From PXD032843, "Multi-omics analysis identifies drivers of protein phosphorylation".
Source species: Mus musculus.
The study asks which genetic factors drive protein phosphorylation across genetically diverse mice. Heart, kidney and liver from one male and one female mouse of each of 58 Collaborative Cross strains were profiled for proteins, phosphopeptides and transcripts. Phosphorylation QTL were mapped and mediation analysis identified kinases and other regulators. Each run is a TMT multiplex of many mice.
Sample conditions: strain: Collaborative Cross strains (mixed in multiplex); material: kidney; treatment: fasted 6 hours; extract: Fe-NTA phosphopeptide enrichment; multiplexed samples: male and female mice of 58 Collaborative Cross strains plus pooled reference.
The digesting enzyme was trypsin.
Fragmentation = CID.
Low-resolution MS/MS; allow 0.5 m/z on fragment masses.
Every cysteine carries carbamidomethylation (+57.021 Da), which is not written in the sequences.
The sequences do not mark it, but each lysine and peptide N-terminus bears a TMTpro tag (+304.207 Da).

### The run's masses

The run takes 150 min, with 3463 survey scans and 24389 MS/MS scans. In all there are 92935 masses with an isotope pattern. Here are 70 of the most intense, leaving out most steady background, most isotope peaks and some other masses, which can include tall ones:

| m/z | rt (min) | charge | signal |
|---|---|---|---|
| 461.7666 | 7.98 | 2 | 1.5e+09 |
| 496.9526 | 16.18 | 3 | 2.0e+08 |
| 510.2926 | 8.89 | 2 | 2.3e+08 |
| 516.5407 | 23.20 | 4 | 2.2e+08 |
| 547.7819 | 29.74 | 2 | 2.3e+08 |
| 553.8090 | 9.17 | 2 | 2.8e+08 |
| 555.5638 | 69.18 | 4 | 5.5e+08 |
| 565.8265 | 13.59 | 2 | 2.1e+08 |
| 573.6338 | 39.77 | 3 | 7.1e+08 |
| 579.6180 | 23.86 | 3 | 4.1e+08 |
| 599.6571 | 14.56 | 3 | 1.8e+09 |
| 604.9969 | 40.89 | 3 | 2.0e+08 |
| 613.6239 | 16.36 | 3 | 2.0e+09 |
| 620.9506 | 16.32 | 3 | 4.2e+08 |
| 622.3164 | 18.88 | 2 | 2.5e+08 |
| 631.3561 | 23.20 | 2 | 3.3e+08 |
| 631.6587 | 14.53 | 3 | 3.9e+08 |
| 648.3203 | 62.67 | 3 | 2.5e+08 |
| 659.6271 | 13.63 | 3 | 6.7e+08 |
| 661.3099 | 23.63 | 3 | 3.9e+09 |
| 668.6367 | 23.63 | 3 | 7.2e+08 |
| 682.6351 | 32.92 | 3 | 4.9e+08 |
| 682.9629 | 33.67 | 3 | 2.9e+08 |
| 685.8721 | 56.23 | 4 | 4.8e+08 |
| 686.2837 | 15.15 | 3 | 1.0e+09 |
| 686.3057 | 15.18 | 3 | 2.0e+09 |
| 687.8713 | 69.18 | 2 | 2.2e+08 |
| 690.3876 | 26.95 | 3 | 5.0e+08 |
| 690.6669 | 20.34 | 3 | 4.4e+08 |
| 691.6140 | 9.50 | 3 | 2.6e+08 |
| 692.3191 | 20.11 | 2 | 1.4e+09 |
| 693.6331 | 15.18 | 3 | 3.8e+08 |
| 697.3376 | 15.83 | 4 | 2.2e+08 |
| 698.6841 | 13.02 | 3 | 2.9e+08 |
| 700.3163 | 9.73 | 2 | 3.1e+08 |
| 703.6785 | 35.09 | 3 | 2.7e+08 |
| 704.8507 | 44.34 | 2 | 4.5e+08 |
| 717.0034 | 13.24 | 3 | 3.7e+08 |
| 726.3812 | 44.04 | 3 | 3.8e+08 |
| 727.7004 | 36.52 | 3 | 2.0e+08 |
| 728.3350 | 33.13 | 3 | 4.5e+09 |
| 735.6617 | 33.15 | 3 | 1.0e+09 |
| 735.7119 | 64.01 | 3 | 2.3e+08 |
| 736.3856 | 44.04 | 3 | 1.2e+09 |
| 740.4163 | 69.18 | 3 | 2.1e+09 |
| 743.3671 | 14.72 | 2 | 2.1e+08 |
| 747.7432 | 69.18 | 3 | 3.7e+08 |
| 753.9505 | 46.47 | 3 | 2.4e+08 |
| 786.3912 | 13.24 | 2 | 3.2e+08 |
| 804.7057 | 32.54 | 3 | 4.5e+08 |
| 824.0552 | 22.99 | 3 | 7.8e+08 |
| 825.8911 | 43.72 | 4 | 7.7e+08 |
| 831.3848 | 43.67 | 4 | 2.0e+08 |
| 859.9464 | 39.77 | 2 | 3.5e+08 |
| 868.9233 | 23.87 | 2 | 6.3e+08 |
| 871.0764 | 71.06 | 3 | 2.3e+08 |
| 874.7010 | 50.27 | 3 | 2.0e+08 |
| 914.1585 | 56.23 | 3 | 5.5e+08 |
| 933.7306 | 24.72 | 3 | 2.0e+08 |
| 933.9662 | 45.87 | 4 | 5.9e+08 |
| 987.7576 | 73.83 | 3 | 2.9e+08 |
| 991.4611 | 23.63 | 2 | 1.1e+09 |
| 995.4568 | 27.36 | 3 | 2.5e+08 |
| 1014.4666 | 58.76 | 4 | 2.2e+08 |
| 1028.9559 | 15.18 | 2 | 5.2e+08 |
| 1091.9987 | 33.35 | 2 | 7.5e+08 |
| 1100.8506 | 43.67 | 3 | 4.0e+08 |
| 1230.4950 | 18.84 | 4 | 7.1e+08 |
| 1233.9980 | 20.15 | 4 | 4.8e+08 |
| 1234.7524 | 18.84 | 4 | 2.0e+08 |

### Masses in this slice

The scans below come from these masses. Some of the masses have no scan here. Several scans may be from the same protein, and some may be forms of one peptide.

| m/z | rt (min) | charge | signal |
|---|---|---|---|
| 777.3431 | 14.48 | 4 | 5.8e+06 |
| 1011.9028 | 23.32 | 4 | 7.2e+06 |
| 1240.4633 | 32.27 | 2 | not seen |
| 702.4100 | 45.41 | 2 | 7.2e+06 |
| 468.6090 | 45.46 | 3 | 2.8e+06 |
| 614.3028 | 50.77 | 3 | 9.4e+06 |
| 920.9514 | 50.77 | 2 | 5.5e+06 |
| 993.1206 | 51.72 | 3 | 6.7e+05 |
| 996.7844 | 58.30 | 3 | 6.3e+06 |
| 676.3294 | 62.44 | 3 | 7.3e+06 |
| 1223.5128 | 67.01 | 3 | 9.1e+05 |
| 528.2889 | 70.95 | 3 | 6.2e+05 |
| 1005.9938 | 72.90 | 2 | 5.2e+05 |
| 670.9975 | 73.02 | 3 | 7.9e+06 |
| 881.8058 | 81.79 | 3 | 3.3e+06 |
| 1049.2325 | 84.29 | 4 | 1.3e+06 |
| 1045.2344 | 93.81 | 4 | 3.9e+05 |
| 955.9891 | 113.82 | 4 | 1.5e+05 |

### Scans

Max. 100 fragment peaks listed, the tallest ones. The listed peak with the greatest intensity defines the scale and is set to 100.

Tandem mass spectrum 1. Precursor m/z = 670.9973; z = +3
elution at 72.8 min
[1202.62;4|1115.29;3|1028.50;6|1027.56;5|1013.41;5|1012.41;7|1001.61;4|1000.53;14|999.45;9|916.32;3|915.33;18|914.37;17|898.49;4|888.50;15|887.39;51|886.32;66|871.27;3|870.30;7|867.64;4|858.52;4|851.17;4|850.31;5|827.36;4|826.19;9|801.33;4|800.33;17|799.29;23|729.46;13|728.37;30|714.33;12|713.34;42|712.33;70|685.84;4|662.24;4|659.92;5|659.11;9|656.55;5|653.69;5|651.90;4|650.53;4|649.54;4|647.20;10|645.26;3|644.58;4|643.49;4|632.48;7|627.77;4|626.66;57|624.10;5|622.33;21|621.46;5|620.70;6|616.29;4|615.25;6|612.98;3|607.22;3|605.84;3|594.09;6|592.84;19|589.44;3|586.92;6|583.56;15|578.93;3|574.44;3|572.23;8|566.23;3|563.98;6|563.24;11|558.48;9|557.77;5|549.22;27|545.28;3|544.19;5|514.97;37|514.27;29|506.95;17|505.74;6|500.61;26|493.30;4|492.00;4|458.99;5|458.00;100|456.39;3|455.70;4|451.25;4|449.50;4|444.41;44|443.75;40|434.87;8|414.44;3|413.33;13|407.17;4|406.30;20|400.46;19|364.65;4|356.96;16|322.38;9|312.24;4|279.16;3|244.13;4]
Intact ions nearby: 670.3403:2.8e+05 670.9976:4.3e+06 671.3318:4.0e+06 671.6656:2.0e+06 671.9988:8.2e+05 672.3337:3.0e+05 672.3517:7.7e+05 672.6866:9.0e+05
Putative peptide: TPS[+79.9663]VGWLSSPAMTHR (75%) or T[+79.9663]PSVGWLSSPAMTHR (20%)
From: Anion exchange protein (Slc4a4, A0A668KM61)
Fragment assignments, taking the likeliest candidate: 312.24 -> y(2); 356.96 -> y(6)^2; 400.46 -> y(7)^2; 406.30 -> b(1); 407.17 -> b(1) iso1; 413.33 -> y(3); 414.44 -> y(3) iso1; 434.87 -> y(8)-H2O^2; 443.75 -> y(8)^2; 500.61 -> y(9)^2; 514.27 -> b(7)-H3PO4^2; 544.19 -> y(4); 563.24 -> b(7)^2; 572.23 -> b(3)-H3PO4; 615.25 -> y(5); 712.33 -> y(6); 713.34 -> y(6) iso1; 728.37 -> b(5)-H3PO4; 729.46 -> b(5)-H3PO4 iso1; 799.29 -> y(7); 826.19 -> b(5); 827.36 -> b(5) iso1; 886.32 -> y(8); 914.37 -> b(6)-H3PO4; 999.45 -> y(9); 1012.41 -> b(6); 1013.41 -> b(6) iso1; 1027.56 -> b(7)-H3PO4

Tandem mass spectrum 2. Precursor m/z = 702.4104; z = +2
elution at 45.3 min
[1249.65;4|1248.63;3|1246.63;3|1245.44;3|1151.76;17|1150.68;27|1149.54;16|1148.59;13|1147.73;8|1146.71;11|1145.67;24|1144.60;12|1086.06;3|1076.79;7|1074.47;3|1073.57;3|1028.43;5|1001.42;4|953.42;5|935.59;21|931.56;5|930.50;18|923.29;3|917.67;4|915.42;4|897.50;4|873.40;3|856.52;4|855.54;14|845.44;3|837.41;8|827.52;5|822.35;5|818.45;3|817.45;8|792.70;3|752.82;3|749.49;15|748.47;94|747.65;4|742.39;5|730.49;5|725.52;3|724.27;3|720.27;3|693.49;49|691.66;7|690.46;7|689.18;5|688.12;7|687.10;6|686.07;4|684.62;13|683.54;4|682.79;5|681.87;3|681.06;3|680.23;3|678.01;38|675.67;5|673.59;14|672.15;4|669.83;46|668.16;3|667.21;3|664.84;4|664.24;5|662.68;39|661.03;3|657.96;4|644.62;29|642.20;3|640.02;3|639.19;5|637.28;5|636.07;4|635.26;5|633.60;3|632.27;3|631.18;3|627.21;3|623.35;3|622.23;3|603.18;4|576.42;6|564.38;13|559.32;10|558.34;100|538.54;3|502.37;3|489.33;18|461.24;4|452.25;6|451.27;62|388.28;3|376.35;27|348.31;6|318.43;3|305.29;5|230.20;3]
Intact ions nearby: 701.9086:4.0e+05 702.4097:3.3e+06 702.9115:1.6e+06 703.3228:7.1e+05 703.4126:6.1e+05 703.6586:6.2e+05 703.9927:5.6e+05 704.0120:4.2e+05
Putative peptide: AIS[+79.9663]PSIK (95%)
From: Integrator complex subunit 1 (Ints1, Q6P4S8)
Fragment assignments: 348.31 -> a(1); 376.35 -> b(1); 451.27 -> y(1); 452.25 -> y(1) iso1; 461.24 -> a(2); 489.33 -> b(2); 558.34 -> b(3)-H3PO4; 559.32 -> b(3)-H3PO4 iso1; 564.38 -> y(2); 693.49 -> precursor-H2O^2; 730.49 -> y(4)-H2O; 742.39 -> b(5)-H3PO4; 748.47 -> y(4); 749.49 -> y(4) iso1; 817.45 -> y(5)-H3PO4; 818.45 -> y(5)-H3PO4 iso1; 822.35 -> b(5)-H2O; 855.54 -> b(6)-H3PO4; 856.52 -> b(6)-H3PO4 iso1; 897.50 -> y(5)-H2O; 915.42 -> y(5); 930.50 -> y(6)-H3PO4; 931.56 -> y(6)-H3PO4 iso1; 935.59 -> b(6)-H2O; 953.42 -> b(6)

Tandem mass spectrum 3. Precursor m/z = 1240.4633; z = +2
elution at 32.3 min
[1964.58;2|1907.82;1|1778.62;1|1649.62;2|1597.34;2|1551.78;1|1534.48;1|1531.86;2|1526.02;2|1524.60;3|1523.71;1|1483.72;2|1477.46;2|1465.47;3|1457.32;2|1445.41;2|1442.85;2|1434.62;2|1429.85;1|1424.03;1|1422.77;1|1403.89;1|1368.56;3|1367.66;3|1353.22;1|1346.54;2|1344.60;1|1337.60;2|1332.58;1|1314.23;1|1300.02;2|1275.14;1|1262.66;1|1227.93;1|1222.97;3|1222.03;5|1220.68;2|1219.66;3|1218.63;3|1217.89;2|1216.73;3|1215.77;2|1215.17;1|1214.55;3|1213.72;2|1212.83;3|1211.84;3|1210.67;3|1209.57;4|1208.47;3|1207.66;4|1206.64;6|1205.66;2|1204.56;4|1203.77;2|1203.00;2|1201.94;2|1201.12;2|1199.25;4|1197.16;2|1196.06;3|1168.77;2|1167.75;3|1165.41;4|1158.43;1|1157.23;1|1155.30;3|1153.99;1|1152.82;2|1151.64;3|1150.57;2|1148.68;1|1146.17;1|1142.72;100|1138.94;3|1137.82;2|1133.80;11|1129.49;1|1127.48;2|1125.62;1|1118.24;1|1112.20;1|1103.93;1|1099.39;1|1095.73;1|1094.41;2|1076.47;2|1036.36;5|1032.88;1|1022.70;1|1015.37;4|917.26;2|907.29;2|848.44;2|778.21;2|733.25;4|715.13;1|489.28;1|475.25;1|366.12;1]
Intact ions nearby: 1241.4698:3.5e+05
Putative peptide: IACEEEFS[+79.9663]DS[+79.9663]DEEGEGGR (90%)
From: Histone deacetylase 1 (Hdac1, O09106)
Fragment assignments: 733.25 -> y(7); 907.29 -> b(5); 917.26 -> y(9)-H3PO4; 1015.37 -> y(9); 1036.36 -> b(6); 1165.41 -> b(7)-H2O; 1199.25 -> y(11)-H3PO4; 1367.66 -> b(9)-H3PO4; 1368.56 -> b(9)-H3PO4 iso1; 1465.47 -> b(9); 1649.62 -> b(11)-H3PO4; 1778.62 -> b(12)-H3PO4

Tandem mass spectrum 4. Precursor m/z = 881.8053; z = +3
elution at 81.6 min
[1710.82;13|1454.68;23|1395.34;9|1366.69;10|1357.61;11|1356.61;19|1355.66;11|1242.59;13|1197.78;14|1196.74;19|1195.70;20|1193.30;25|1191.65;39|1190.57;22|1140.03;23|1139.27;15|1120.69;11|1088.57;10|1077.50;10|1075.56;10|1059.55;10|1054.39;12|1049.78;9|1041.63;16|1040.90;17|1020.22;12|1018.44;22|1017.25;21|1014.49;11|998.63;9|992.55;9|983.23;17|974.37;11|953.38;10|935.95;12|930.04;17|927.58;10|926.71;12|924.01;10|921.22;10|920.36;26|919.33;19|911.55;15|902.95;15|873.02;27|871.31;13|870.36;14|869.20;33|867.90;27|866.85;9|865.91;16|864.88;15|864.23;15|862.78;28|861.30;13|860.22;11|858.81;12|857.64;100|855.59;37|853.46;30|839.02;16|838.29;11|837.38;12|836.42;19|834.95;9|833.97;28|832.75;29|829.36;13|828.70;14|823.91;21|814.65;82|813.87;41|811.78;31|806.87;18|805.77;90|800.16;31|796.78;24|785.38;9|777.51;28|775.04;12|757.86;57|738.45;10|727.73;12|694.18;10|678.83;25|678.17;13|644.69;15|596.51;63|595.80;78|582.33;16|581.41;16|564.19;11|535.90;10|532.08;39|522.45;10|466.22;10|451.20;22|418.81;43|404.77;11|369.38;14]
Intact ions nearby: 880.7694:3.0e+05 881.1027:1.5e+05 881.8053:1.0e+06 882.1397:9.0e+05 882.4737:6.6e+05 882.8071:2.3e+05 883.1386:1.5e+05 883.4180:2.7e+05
Putative peptide: KVPEQPPELPQLDS[+79.9663]QHL (99%)
From: Nucleobindin-1 (Nucb1, Q02819)
Fragment assignments: 369.38 -> b(1)^2; 418.81 -> b(2)^2; 466.22 -> y(4)-H3PO4; 532.08 -> b(4)^2; 564.19 -> y(4); 581.41 -> y(5)-H3PO4 or y(10)-H3PO4^2; 595.80 -> b(5)^2; 644.69 -> b(6)^2; 678.83 -> y(11)^2; 727.73 -> y(12)^2; 757.86 -> b(8)^2; 805.77 -> b(16)-H3PO4^3 or b(9)-NH3^2; 813.87 -> b(9)^2; 836.42 -> b(2); 837.38 -> b(2) iso1; 855.59 -> y(15)-H3PO4^2 or y(14)^2; 862.78 -> b(10)^2; 920.36 -> y(7); 921.22 -> y(7) iso1; 926.71 -> b(11)^2; 983.23 -> b(12)^2; 1017.25 -> y(8); 1040.90 -> b(13)^2; 1139.27 -> b(15)-H3PO4^2; 1190.57 -> b(5); 1355.66 -> y(12)-H3PO4; 1356.61 -> y(11); 1357.61 -> y(11) iso1; 1710.82 -> y(14)

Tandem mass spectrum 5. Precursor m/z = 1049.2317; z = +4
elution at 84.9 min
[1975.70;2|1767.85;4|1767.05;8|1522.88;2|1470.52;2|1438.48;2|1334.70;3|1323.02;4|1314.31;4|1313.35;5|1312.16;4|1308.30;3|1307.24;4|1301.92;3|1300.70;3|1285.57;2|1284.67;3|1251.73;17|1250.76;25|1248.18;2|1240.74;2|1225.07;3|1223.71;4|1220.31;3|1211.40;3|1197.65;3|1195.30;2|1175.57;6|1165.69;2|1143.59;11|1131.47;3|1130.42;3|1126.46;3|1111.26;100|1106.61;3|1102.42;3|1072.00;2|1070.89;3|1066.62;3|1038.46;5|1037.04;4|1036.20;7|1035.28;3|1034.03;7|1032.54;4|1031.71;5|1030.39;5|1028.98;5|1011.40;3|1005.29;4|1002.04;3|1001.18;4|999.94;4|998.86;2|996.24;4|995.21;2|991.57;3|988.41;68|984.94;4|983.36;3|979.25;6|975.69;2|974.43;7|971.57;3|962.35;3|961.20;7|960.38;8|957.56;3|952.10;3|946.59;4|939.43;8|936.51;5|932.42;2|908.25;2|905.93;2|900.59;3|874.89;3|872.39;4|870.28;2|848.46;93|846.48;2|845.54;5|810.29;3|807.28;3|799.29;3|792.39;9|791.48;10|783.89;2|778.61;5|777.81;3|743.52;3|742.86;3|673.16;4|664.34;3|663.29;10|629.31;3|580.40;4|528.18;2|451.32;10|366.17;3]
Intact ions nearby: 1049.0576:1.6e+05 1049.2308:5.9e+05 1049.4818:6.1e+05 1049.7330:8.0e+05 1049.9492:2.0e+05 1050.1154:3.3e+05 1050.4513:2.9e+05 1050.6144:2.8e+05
Putative peptide: M[+15.9949]LPHAPGVQMQAIPEDAIPEES[+79.9663]GDEDEEDPDK (95%)
From: Histone deacetylase 1 (Hdac1, O09106)
Fragment assignments: 451.32 -> y(1); 663.29 -> y(3); 664.34 -> y(3) iso1; 791.48 -> b(12)^2; 1250.76 -> y(19)^2; 1307.24 -> y(20)^2; 1767.05 -> y(29)^2

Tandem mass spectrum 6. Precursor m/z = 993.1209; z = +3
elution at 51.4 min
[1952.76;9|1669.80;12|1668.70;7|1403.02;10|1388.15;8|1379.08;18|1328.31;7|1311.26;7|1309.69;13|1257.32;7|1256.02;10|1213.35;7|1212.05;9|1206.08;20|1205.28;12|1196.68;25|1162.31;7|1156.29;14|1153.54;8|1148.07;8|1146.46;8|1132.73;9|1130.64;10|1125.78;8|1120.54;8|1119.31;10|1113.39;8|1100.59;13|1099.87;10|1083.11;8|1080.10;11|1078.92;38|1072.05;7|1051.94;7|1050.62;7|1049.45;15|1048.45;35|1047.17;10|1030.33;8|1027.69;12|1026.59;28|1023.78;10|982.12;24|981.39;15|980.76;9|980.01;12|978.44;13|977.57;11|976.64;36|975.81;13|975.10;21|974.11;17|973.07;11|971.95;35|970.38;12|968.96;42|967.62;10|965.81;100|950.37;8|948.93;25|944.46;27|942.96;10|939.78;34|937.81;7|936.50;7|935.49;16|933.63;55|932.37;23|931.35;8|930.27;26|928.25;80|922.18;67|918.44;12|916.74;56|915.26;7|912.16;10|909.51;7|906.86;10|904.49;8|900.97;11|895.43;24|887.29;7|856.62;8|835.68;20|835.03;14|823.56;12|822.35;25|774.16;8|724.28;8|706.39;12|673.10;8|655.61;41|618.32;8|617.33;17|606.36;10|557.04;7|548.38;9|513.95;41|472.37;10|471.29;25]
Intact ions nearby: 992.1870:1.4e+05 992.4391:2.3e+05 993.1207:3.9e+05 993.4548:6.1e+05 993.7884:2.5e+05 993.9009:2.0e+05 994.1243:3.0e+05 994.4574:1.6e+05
Putative peptide: SRS[+79.9663]PVDSPVPASM[+15.9949]FAPEPSS[+79.9663]PGAAR (65%) or SRS[+79.9663]PVDSPVPASM[+15.9949]FAPEPS[+79.9663]SPGAAR (15%) or SRSPVDS[+79.9663]PVPASM[+15.9949]FAPEPSS[+79.9663]PGAAR (10%) or S[+79.9663]RSPVDSPVPASM[+15.9949]FAPEPSS[+79.9663]PGAAR (5%)
From: GTP-binding protein 1 (Gtpbp1, O08582)
Fragment assignments, taking the likeliest candidate: 471.29 -> y(5); 472.37 -> y(5) iso1; 513.95 -> b(6)^2; 548.38 -> b(2); 557.04 -> b(8)-H3PO4^2; 617.33 -> b(3)-H3PO4; 618.32 -> b(3)-H3PO4 iso1; 655.61 -> b(9)^2; 724.28 -> y(8)-H3PO4; 822.35 -> y(8); 835.03 -> y(16)^2; 835.68 -> y(17)-H3PO4^2; 856.62 -> b(13)^2; 916.74 -> b(15)-H3PO4^2; 930.27 -> b(14)^2; 950.37 -> y(10)-H3PO4; 965.81 -> b(15)^2; 967.62 -> y(19)-H2O^2; 976.64 -> y(19)^2; 1026.59 -> b(6); 1027.69 -> b(6) iso1; 1048.45 -> y(10); 1049.45 -> y(10) iso1; 1078.92 -> b(17)^2; 1083.11 -> y(22)-H3PO4^2; 1113.39 -> b(7); 1119.31 -> y(11); 1205.28 -> b(20)-H3PO4^2; 1309.69 -> b(9); 1668.70 -> y(16); 1669.80 -> y(17)-H3PO4

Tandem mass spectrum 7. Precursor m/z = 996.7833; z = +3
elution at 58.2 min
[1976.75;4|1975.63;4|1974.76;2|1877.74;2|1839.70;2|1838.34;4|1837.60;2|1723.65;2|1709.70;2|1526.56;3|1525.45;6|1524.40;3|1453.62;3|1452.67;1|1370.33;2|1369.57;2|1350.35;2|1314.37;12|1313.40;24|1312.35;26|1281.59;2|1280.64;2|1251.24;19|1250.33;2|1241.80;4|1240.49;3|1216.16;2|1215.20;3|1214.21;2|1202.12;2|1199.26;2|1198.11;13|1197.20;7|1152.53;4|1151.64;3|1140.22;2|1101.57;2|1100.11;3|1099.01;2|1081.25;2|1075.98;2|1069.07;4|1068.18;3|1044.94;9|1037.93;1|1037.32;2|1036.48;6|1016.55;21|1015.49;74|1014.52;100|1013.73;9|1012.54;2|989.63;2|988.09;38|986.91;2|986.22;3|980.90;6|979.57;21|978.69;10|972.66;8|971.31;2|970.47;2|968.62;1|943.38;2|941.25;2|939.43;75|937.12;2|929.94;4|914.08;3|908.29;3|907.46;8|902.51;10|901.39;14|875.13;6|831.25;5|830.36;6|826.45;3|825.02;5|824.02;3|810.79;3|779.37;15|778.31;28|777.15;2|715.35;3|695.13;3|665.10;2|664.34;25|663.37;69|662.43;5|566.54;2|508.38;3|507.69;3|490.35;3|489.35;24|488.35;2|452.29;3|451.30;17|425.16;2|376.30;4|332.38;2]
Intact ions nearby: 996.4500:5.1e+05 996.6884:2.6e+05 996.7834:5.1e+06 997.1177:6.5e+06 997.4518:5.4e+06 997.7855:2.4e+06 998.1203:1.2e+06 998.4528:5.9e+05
Putative peptide: AIPEDAIPEES[+79.9663]GDEDEEDPDK (99%)
From: Histone deacetylase 1 (Hdac1, O09106)
Fragment assignments: 332.38 -> y(3)^2; 376.30 -> b(1); 451.30 -> y(1); 452.29 -> y(1) iso1; 489.35 -> b(2); 490.35 -> b(2) iso1; 663.37 -> y(3); 664.34 -> y(3) iso1; 715.35 -> b(4); 778.31 -> y(4); 779.37 -> y(4) iso1; 810.79 -> y(11)^2; 830.36 -> b(5); 901.39 -> b(6); 907.46 -> y(5); 908.29 -> y(5) iso1; 939.43 -> y(13)^2; 979.57 -> y(14)-NH3^2; 988.09 -> y(14)^2; 1014.52 -> b(7); 1015.49 -> b(7) iso1; 1036.48 -> y(6); 1037.32 -> y(6) iso1; 1151.64 -> y(7); 1452.67 -> y(10); 1877.74 -> y(13); 1974.76 -> y(14)

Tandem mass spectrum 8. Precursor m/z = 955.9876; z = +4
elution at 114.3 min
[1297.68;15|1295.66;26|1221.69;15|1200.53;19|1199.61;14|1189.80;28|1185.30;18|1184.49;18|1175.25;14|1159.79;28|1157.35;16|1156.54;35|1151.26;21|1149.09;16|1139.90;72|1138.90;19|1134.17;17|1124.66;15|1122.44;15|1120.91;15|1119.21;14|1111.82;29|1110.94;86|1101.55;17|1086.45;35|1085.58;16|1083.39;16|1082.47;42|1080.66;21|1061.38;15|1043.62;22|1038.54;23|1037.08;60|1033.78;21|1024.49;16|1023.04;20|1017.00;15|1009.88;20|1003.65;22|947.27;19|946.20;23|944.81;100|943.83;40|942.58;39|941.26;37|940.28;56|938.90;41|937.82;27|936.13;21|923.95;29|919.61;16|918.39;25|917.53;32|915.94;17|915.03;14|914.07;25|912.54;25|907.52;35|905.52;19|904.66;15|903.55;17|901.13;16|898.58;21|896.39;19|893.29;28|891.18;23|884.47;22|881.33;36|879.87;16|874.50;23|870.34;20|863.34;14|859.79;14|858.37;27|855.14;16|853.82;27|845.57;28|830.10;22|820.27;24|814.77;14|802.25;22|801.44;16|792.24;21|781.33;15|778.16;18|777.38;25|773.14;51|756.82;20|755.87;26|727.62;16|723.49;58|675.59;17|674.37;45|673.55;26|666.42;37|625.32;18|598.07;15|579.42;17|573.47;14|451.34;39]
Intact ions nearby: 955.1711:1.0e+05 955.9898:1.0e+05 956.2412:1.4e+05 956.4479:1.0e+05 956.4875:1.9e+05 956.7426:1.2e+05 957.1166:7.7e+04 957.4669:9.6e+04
Putative peptide: SLS[+79.9663]EM[+15.9949]ELGVVVGGPEAAAAAAGGYGPVSGAVSGAK (50%) or S[+79.9663]LSEM[+15.9949]ELGVVVGGPEAAAAAAGGYGPVSGAVSGAK (30%) or something unlisted (20%)
From: Serum response factor (Srf, Q9JM73)
Fragment assignments, taking the likeliest candidate: 451.34 -> y(1); 579.42 -> y(3); 666.42 -> y(4); 801.44 -> b(4); 1033.78 -> y(21)^2; 1082.47 -> y(22)^2; 1110.94 -> y(23)^2; 1156.54 -> b(21)^2

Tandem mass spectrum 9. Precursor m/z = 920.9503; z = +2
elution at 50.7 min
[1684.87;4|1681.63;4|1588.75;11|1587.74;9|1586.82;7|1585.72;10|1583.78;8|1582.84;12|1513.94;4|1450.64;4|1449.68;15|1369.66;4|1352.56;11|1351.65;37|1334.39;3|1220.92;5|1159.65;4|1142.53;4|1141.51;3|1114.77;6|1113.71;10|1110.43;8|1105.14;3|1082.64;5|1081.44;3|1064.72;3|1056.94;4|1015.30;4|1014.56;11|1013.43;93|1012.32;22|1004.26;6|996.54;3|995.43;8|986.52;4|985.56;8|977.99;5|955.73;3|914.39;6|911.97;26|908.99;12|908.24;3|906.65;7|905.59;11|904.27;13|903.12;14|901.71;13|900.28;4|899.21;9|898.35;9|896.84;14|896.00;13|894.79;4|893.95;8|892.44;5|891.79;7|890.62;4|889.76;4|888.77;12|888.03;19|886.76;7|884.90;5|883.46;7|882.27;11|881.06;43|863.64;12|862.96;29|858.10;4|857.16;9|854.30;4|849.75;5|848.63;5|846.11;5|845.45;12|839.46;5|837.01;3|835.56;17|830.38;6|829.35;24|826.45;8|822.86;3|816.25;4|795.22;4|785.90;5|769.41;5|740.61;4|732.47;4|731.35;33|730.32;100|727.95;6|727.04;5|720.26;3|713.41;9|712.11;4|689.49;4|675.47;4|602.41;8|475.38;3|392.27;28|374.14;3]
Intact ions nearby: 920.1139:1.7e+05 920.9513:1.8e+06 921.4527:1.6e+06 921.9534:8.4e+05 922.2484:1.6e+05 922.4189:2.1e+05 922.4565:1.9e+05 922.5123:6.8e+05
Putative peptide: SPLENS[+79.9663]VPCLANR (99%)
From: Anion exchange protein (Slc4a4, A0A668KM61)
Fragment assignments: 392.27 -> b(1); 602.41 -> b(3); 713.41 -> b(4)-H2O; 730.32 -> y(6); 829.35 -> y(7); 830.38 -> y(7) iso1; 845.45 -> b(5); 898.35 -> y(8)-H3PO4; 911.97 -> precursor-H2O^2; 914.39 -> b(6)-H3PO4; 995.43 -> b(6)-NH3; 1012.32 -> b(6) or y(9)-H3PO4; 1013.43 -> b(7)-H3PO4; 1014.56 -> b(7)-H3PO4 iso1; 1141.51 -> y(10)-H3PO4; 1351.65 -> y(12)-H3PO4; 1352.56 -> y(11); 1449.68 -> y(12); 1450.64 -> y(12) iso1

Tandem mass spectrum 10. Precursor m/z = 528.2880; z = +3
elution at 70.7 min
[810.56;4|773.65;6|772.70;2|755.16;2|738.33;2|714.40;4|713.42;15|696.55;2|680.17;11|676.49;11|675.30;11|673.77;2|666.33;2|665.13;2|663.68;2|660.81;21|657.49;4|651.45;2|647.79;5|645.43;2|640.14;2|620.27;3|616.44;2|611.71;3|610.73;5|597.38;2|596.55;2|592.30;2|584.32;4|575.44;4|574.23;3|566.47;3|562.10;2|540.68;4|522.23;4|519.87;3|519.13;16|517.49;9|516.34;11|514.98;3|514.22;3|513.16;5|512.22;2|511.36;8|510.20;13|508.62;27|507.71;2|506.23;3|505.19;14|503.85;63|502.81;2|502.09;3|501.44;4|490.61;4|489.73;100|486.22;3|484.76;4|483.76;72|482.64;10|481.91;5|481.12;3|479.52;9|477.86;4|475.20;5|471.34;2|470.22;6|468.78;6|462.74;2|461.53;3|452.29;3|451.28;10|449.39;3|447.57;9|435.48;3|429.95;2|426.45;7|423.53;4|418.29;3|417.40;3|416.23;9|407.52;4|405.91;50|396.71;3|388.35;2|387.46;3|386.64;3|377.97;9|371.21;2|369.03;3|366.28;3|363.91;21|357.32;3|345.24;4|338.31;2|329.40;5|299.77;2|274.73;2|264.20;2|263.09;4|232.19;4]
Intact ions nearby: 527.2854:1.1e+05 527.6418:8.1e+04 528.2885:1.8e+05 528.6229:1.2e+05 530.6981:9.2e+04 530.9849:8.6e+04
Putative peptide: LSST[+79.9663]PPLSALGR (85%) or LSS[+79.9663]TPPLSALGR (10%)
From: Integrator complex subunit 1 (Ints1, Q6P4S8)
Fragment assignments, taking the likeliest candidate: 232.19 -> y(2); 345.24 -> y(3); 405.91 -> y(8)^2; 416.23 -> y(4); 417.40 -> y(4) iso1; 447.57 -> y(9)-H3PO4^2; 505.19 -> b(2); 506.23 -> b(2) iso1; 592.30 -> b(3); 616.44 -> y(6); 675.30 -> b(4)-H3PO4; 713.42 -> y(7); 714.40 -> y(7) iso1; 810.56 -> y(8)

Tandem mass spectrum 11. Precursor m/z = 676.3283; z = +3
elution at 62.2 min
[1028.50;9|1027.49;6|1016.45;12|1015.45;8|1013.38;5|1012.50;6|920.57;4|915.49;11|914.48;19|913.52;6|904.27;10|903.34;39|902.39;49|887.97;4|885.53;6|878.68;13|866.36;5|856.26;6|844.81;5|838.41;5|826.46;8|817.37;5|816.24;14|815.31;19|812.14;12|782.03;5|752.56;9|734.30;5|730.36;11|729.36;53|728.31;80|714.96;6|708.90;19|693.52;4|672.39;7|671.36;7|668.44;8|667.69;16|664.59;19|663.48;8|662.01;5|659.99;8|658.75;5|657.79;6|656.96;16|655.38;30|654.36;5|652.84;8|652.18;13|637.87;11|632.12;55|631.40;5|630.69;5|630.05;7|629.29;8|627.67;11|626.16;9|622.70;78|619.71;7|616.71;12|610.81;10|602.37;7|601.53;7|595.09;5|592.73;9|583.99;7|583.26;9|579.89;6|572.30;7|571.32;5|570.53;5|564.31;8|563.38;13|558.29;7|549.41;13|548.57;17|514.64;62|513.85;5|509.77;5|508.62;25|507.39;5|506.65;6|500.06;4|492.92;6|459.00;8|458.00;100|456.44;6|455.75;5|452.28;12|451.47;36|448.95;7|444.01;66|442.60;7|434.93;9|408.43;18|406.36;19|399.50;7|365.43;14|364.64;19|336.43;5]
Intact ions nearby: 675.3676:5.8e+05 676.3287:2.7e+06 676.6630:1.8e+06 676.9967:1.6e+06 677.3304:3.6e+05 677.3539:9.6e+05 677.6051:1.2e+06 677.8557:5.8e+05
Putative peptide: TPS[+79.9663]VGWLSSPAM[+15.9949]THR (70%) or T[+79.9663]PSVGWLSSPAM[+15.9949]THR (25%)
From: Anion exchange protein (Slc4a4, A0A668KM61)
Fragment assignments, taking the likeliest candidate: 364.64 -> y(6)^2 or b(5)-H3PO4^2; 406.36 -> b(1); 408.43 -> y(7)^2; 451.47 -> y(8)^2; 514.64 -> b(7)-H3PO4^2; 563.38 -> b(7)^2; 572.30 -> b(3)-H3PO4; 631.40 -> y(5); 652.18 -> b(3)-H2O; 671.36 -> b(4)-H3PO4; 728.31 -> y(6); 815.31 -> y(7); 826.46 -> b(5); 902.39 -> y(8); 914.48 -> b(6)-H3PO4; 915.49 -> b(6)-H3PO4 iso1; 1012.50 -> b(6); 1015.45 -> y(9); 1027.49 -> b(7)-H3PO4

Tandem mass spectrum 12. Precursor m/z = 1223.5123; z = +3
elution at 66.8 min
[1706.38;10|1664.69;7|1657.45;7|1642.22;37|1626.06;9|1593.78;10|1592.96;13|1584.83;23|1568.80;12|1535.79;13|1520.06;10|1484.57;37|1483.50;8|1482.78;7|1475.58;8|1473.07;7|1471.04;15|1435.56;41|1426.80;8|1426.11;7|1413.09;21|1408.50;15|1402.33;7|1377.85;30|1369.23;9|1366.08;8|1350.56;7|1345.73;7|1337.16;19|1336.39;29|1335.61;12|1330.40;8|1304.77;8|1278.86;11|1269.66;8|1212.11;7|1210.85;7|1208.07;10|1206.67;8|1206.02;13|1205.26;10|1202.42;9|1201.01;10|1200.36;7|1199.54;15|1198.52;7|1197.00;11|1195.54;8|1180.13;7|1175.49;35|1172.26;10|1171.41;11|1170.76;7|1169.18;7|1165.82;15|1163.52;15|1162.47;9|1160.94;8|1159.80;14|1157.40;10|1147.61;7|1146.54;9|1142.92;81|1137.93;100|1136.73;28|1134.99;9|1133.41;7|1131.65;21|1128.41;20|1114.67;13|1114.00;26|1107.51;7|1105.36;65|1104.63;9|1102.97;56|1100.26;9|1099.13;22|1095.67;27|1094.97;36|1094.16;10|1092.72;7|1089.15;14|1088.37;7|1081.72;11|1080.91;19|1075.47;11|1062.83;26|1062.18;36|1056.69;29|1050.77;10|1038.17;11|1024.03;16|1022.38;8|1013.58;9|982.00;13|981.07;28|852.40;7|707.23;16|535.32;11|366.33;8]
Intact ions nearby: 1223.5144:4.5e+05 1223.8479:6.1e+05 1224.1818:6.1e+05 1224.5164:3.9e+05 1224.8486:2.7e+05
Putative peptide: DDGDEEGLLTHSEEELEHS[+79.9663]QDTDAEDGALQ (50%) or DDGDEEGLLTHSEEELEHSQDT[+79.9663]DAEDGALQ (40%) or something unlisted (10%)
From: RNA-binding protein Raly (Raly, Q64012)
Fragment assignments, taking the likeliest candidate: 535.32 -> b(2); 707.23 -> b(4); 981.07 -> b(15)^2; 1022.38 -> b(7); 1062.18 -> b(26)-H3PO4^3; 1162.47 -> y(11); 1170.76 -> b(18)^2; 1205.26 -> b(19)-H3PO4^2; 1210.85 -> y(21)^2; 1426.11 -> b(22)^2; 1483.50 -> b(23)^2

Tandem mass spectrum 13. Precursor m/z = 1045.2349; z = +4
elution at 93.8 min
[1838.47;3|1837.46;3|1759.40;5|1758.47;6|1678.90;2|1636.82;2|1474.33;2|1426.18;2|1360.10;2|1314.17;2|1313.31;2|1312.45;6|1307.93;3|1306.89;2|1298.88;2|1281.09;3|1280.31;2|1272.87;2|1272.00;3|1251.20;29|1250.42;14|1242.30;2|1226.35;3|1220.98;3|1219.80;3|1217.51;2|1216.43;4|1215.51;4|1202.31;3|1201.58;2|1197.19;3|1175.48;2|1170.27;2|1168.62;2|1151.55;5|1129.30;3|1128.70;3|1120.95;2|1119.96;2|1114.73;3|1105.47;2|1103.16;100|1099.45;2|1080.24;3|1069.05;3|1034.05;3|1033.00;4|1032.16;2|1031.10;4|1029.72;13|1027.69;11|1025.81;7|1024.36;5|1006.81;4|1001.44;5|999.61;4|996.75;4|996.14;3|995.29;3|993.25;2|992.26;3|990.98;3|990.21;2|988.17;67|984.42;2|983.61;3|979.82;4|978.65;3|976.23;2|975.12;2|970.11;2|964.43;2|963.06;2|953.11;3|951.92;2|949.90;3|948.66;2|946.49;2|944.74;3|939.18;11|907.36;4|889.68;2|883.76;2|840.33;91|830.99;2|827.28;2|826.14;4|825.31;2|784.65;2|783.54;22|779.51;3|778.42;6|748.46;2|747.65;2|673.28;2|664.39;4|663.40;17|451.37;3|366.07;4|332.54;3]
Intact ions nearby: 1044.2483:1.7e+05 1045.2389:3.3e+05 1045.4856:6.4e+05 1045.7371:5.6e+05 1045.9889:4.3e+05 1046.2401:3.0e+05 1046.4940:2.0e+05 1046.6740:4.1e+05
Relative to scan 5, the neutral mass is about 15.99 Da lighter. Recurring here: that scan's y(1), y(3) and y(19)^2.
Putative peptide: MLPHAPGVQMQAIPEDAIPEES[+79.9663]GDEDEEDPDK (99%)
From: Histone deacetylase 1 (Hdac1, O09106)
Fragment assignments: 451.37 -> y(1); 663.40 -> y(3); 664.39 -> y(3) iso1; 778.42 -> y(4); 779.51 -> y(4) iso1; 783.54 -> b(4) or b(12)^2; 840.33 -> b(13)^2; 939.18 -> y(14)-H3PO4^2 or y(13)^2; 953.11 -> b(15)^2; 988.17 -> y(14)^2; 1031.10 -> y(16)-H3PO4^2; 1151.55 -> y(7); 1201.58 -> y(19)-H3PO4^2; 1250.42 -> y(19)^2; 1678.90 -> b(13)

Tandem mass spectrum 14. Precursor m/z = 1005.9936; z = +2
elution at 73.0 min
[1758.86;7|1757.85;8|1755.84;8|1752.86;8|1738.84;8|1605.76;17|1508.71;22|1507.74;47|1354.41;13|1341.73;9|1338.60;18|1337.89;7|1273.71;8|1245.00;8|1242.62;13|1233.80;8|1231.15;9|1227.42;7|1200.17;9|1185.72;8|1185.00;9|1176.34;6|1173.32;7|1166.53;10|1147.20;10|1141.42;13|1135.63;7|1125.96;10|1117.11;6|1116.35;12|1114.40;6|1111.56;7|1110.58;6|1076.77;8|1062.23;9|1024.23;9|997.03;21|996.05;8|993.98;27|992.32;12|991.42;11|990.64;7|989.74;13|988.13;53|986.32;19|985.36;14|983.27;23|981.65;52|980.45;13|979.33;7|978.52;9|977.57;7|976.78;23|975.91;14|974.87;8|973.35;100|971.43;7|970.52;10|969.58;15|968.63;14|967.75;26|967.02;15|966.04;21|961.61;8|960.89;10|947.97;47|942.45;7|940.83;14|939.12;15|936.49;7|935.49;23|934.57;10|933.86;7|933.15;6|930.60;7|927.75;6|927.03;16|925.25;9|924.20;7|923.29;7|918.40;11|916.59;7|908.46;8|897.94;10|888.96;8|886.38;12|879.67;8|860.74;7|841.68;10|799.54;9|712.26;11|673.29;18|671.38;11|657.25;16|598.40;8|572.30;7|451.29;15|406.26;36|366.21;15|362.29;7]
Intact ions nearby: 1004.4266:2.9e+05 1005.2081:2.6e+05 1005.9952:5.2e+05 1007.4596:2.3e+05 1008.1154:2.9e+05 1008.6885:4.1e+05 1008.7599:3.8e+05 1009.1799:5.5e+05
Putative peptide: TPS[+79.9663]VGWLSSPAMTHR (98%)
From: Anion exchange protein (Slc4a4, A0A668KM61)
Fragment assignments: 406.26 -> b(1); 572.30 -> b(3)-H3PO4; 598.40 -> y(5)-NH3; 671.38 -> b(4)-H3PO4 or y(12)^2; 712.26 -> y(6); 799.54 -> y(7); 886.38 -> y(8); 997.03 -> precursor-H2O^2; 1185.72 -> y(10); 1242.62 -> y(11); 1341.73 -> y(12); 1507.74 -> y(14)-H3PO4; 1605.76 -> y(14); 1738.84 -> b(14)-H3PO4

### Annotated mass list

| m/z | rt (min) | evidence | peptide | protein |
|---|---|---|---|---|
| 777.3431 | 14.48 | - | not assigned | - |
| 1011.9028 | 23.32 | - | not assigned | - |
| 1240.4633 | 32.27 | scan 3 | IACEEEFS[+79.9663]DS[+79.9663]DEEGEGGR | Hdac1 |
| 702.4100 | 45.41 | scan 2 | AIS[+79.9663]PSIK | Ints1 |
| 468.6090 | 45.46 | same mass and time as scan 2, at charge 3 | AIS[+79.9663]PSIK | Ints1 |
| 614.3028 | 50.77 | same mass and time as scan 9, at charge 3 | SPLENS[+79.9663]VPCLANR | Slc4a4 |
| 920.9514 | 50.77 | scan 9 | SPLENS[+79.9663]VPCLANR | Slc4a4 |
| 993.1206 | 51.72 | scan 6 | SRS[+79.9663]PVDSPVPASM[+15.9949]FAPEPSS[+79.9663]PGAAR (site uncertain) | Gtpbp1 |
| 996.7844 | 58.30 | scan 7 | AIPEDAIPEES[+79.9663]GDEDEEDPDK | Hdac1 |
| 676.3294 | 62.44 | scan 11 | TPS[+79.9663]VGWLSSPAM[+15.9949]THR (site uncertain) | Slc4a4 |
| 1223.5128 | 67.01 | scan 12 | DDGDEEGLLTHSEEELEHS[+79.9663]QDTDAEDGALQ (site uncertain) | Raly |
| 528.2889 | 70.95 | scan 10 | LSST[+79.9663]PPLSALGR (site uncertain) | Ints1 |
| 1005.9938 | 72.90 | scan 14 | TPS[+79.9663]VGWLSSPAMTHR | Slc4a4 |
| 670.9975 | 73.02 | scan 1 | TPS[+79.9663]VGWLSSPAMTHR (site uncertain) | Slc4a4 |
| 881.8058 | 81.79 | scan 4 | KVPEQPPELPQLDS[+79.9663]QHL | Nucb1 |
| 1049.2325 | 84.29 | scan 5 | M[+15.9949]LPHAPGVQMQAIPEDAIPEES[+79.9663]GDEDEEDPDK | Hdac1 |
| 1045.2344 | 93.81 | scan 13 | MLPHAPGVQMQAIPEDAIPEES[+79.9663]GDEDEEDPDK | Hdac1 |
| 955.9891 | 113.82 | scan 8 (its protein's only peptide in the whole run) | SLS[+79.9663]EM[+15.9949]ELGVVVGGPEAAAAAAGGYGPVSGAVSGAK (site uncertain) | Srf (rests on one peptide) |

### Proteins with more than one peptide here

- Scans 1, 9, 11 and 14: 2 peptides of Anion exchange protein (Slc4a4, A0A668KM61). These scans cover residues 246-258 and 269-283 of its 1111 residues.
- Scans 2 and 10: 2 peptides of Integrator complex subunit 1 (Ints1, Q6P4S8). These scans cover residues 80-91 and 102-108 of its 2195 residues.
- Scans 3, 5, 7 and 13: 3 peptides of Histone deacetylase 1 (Hdac1, O09106). These scans cover residues 372-403 and 414-431 of its 482 residues.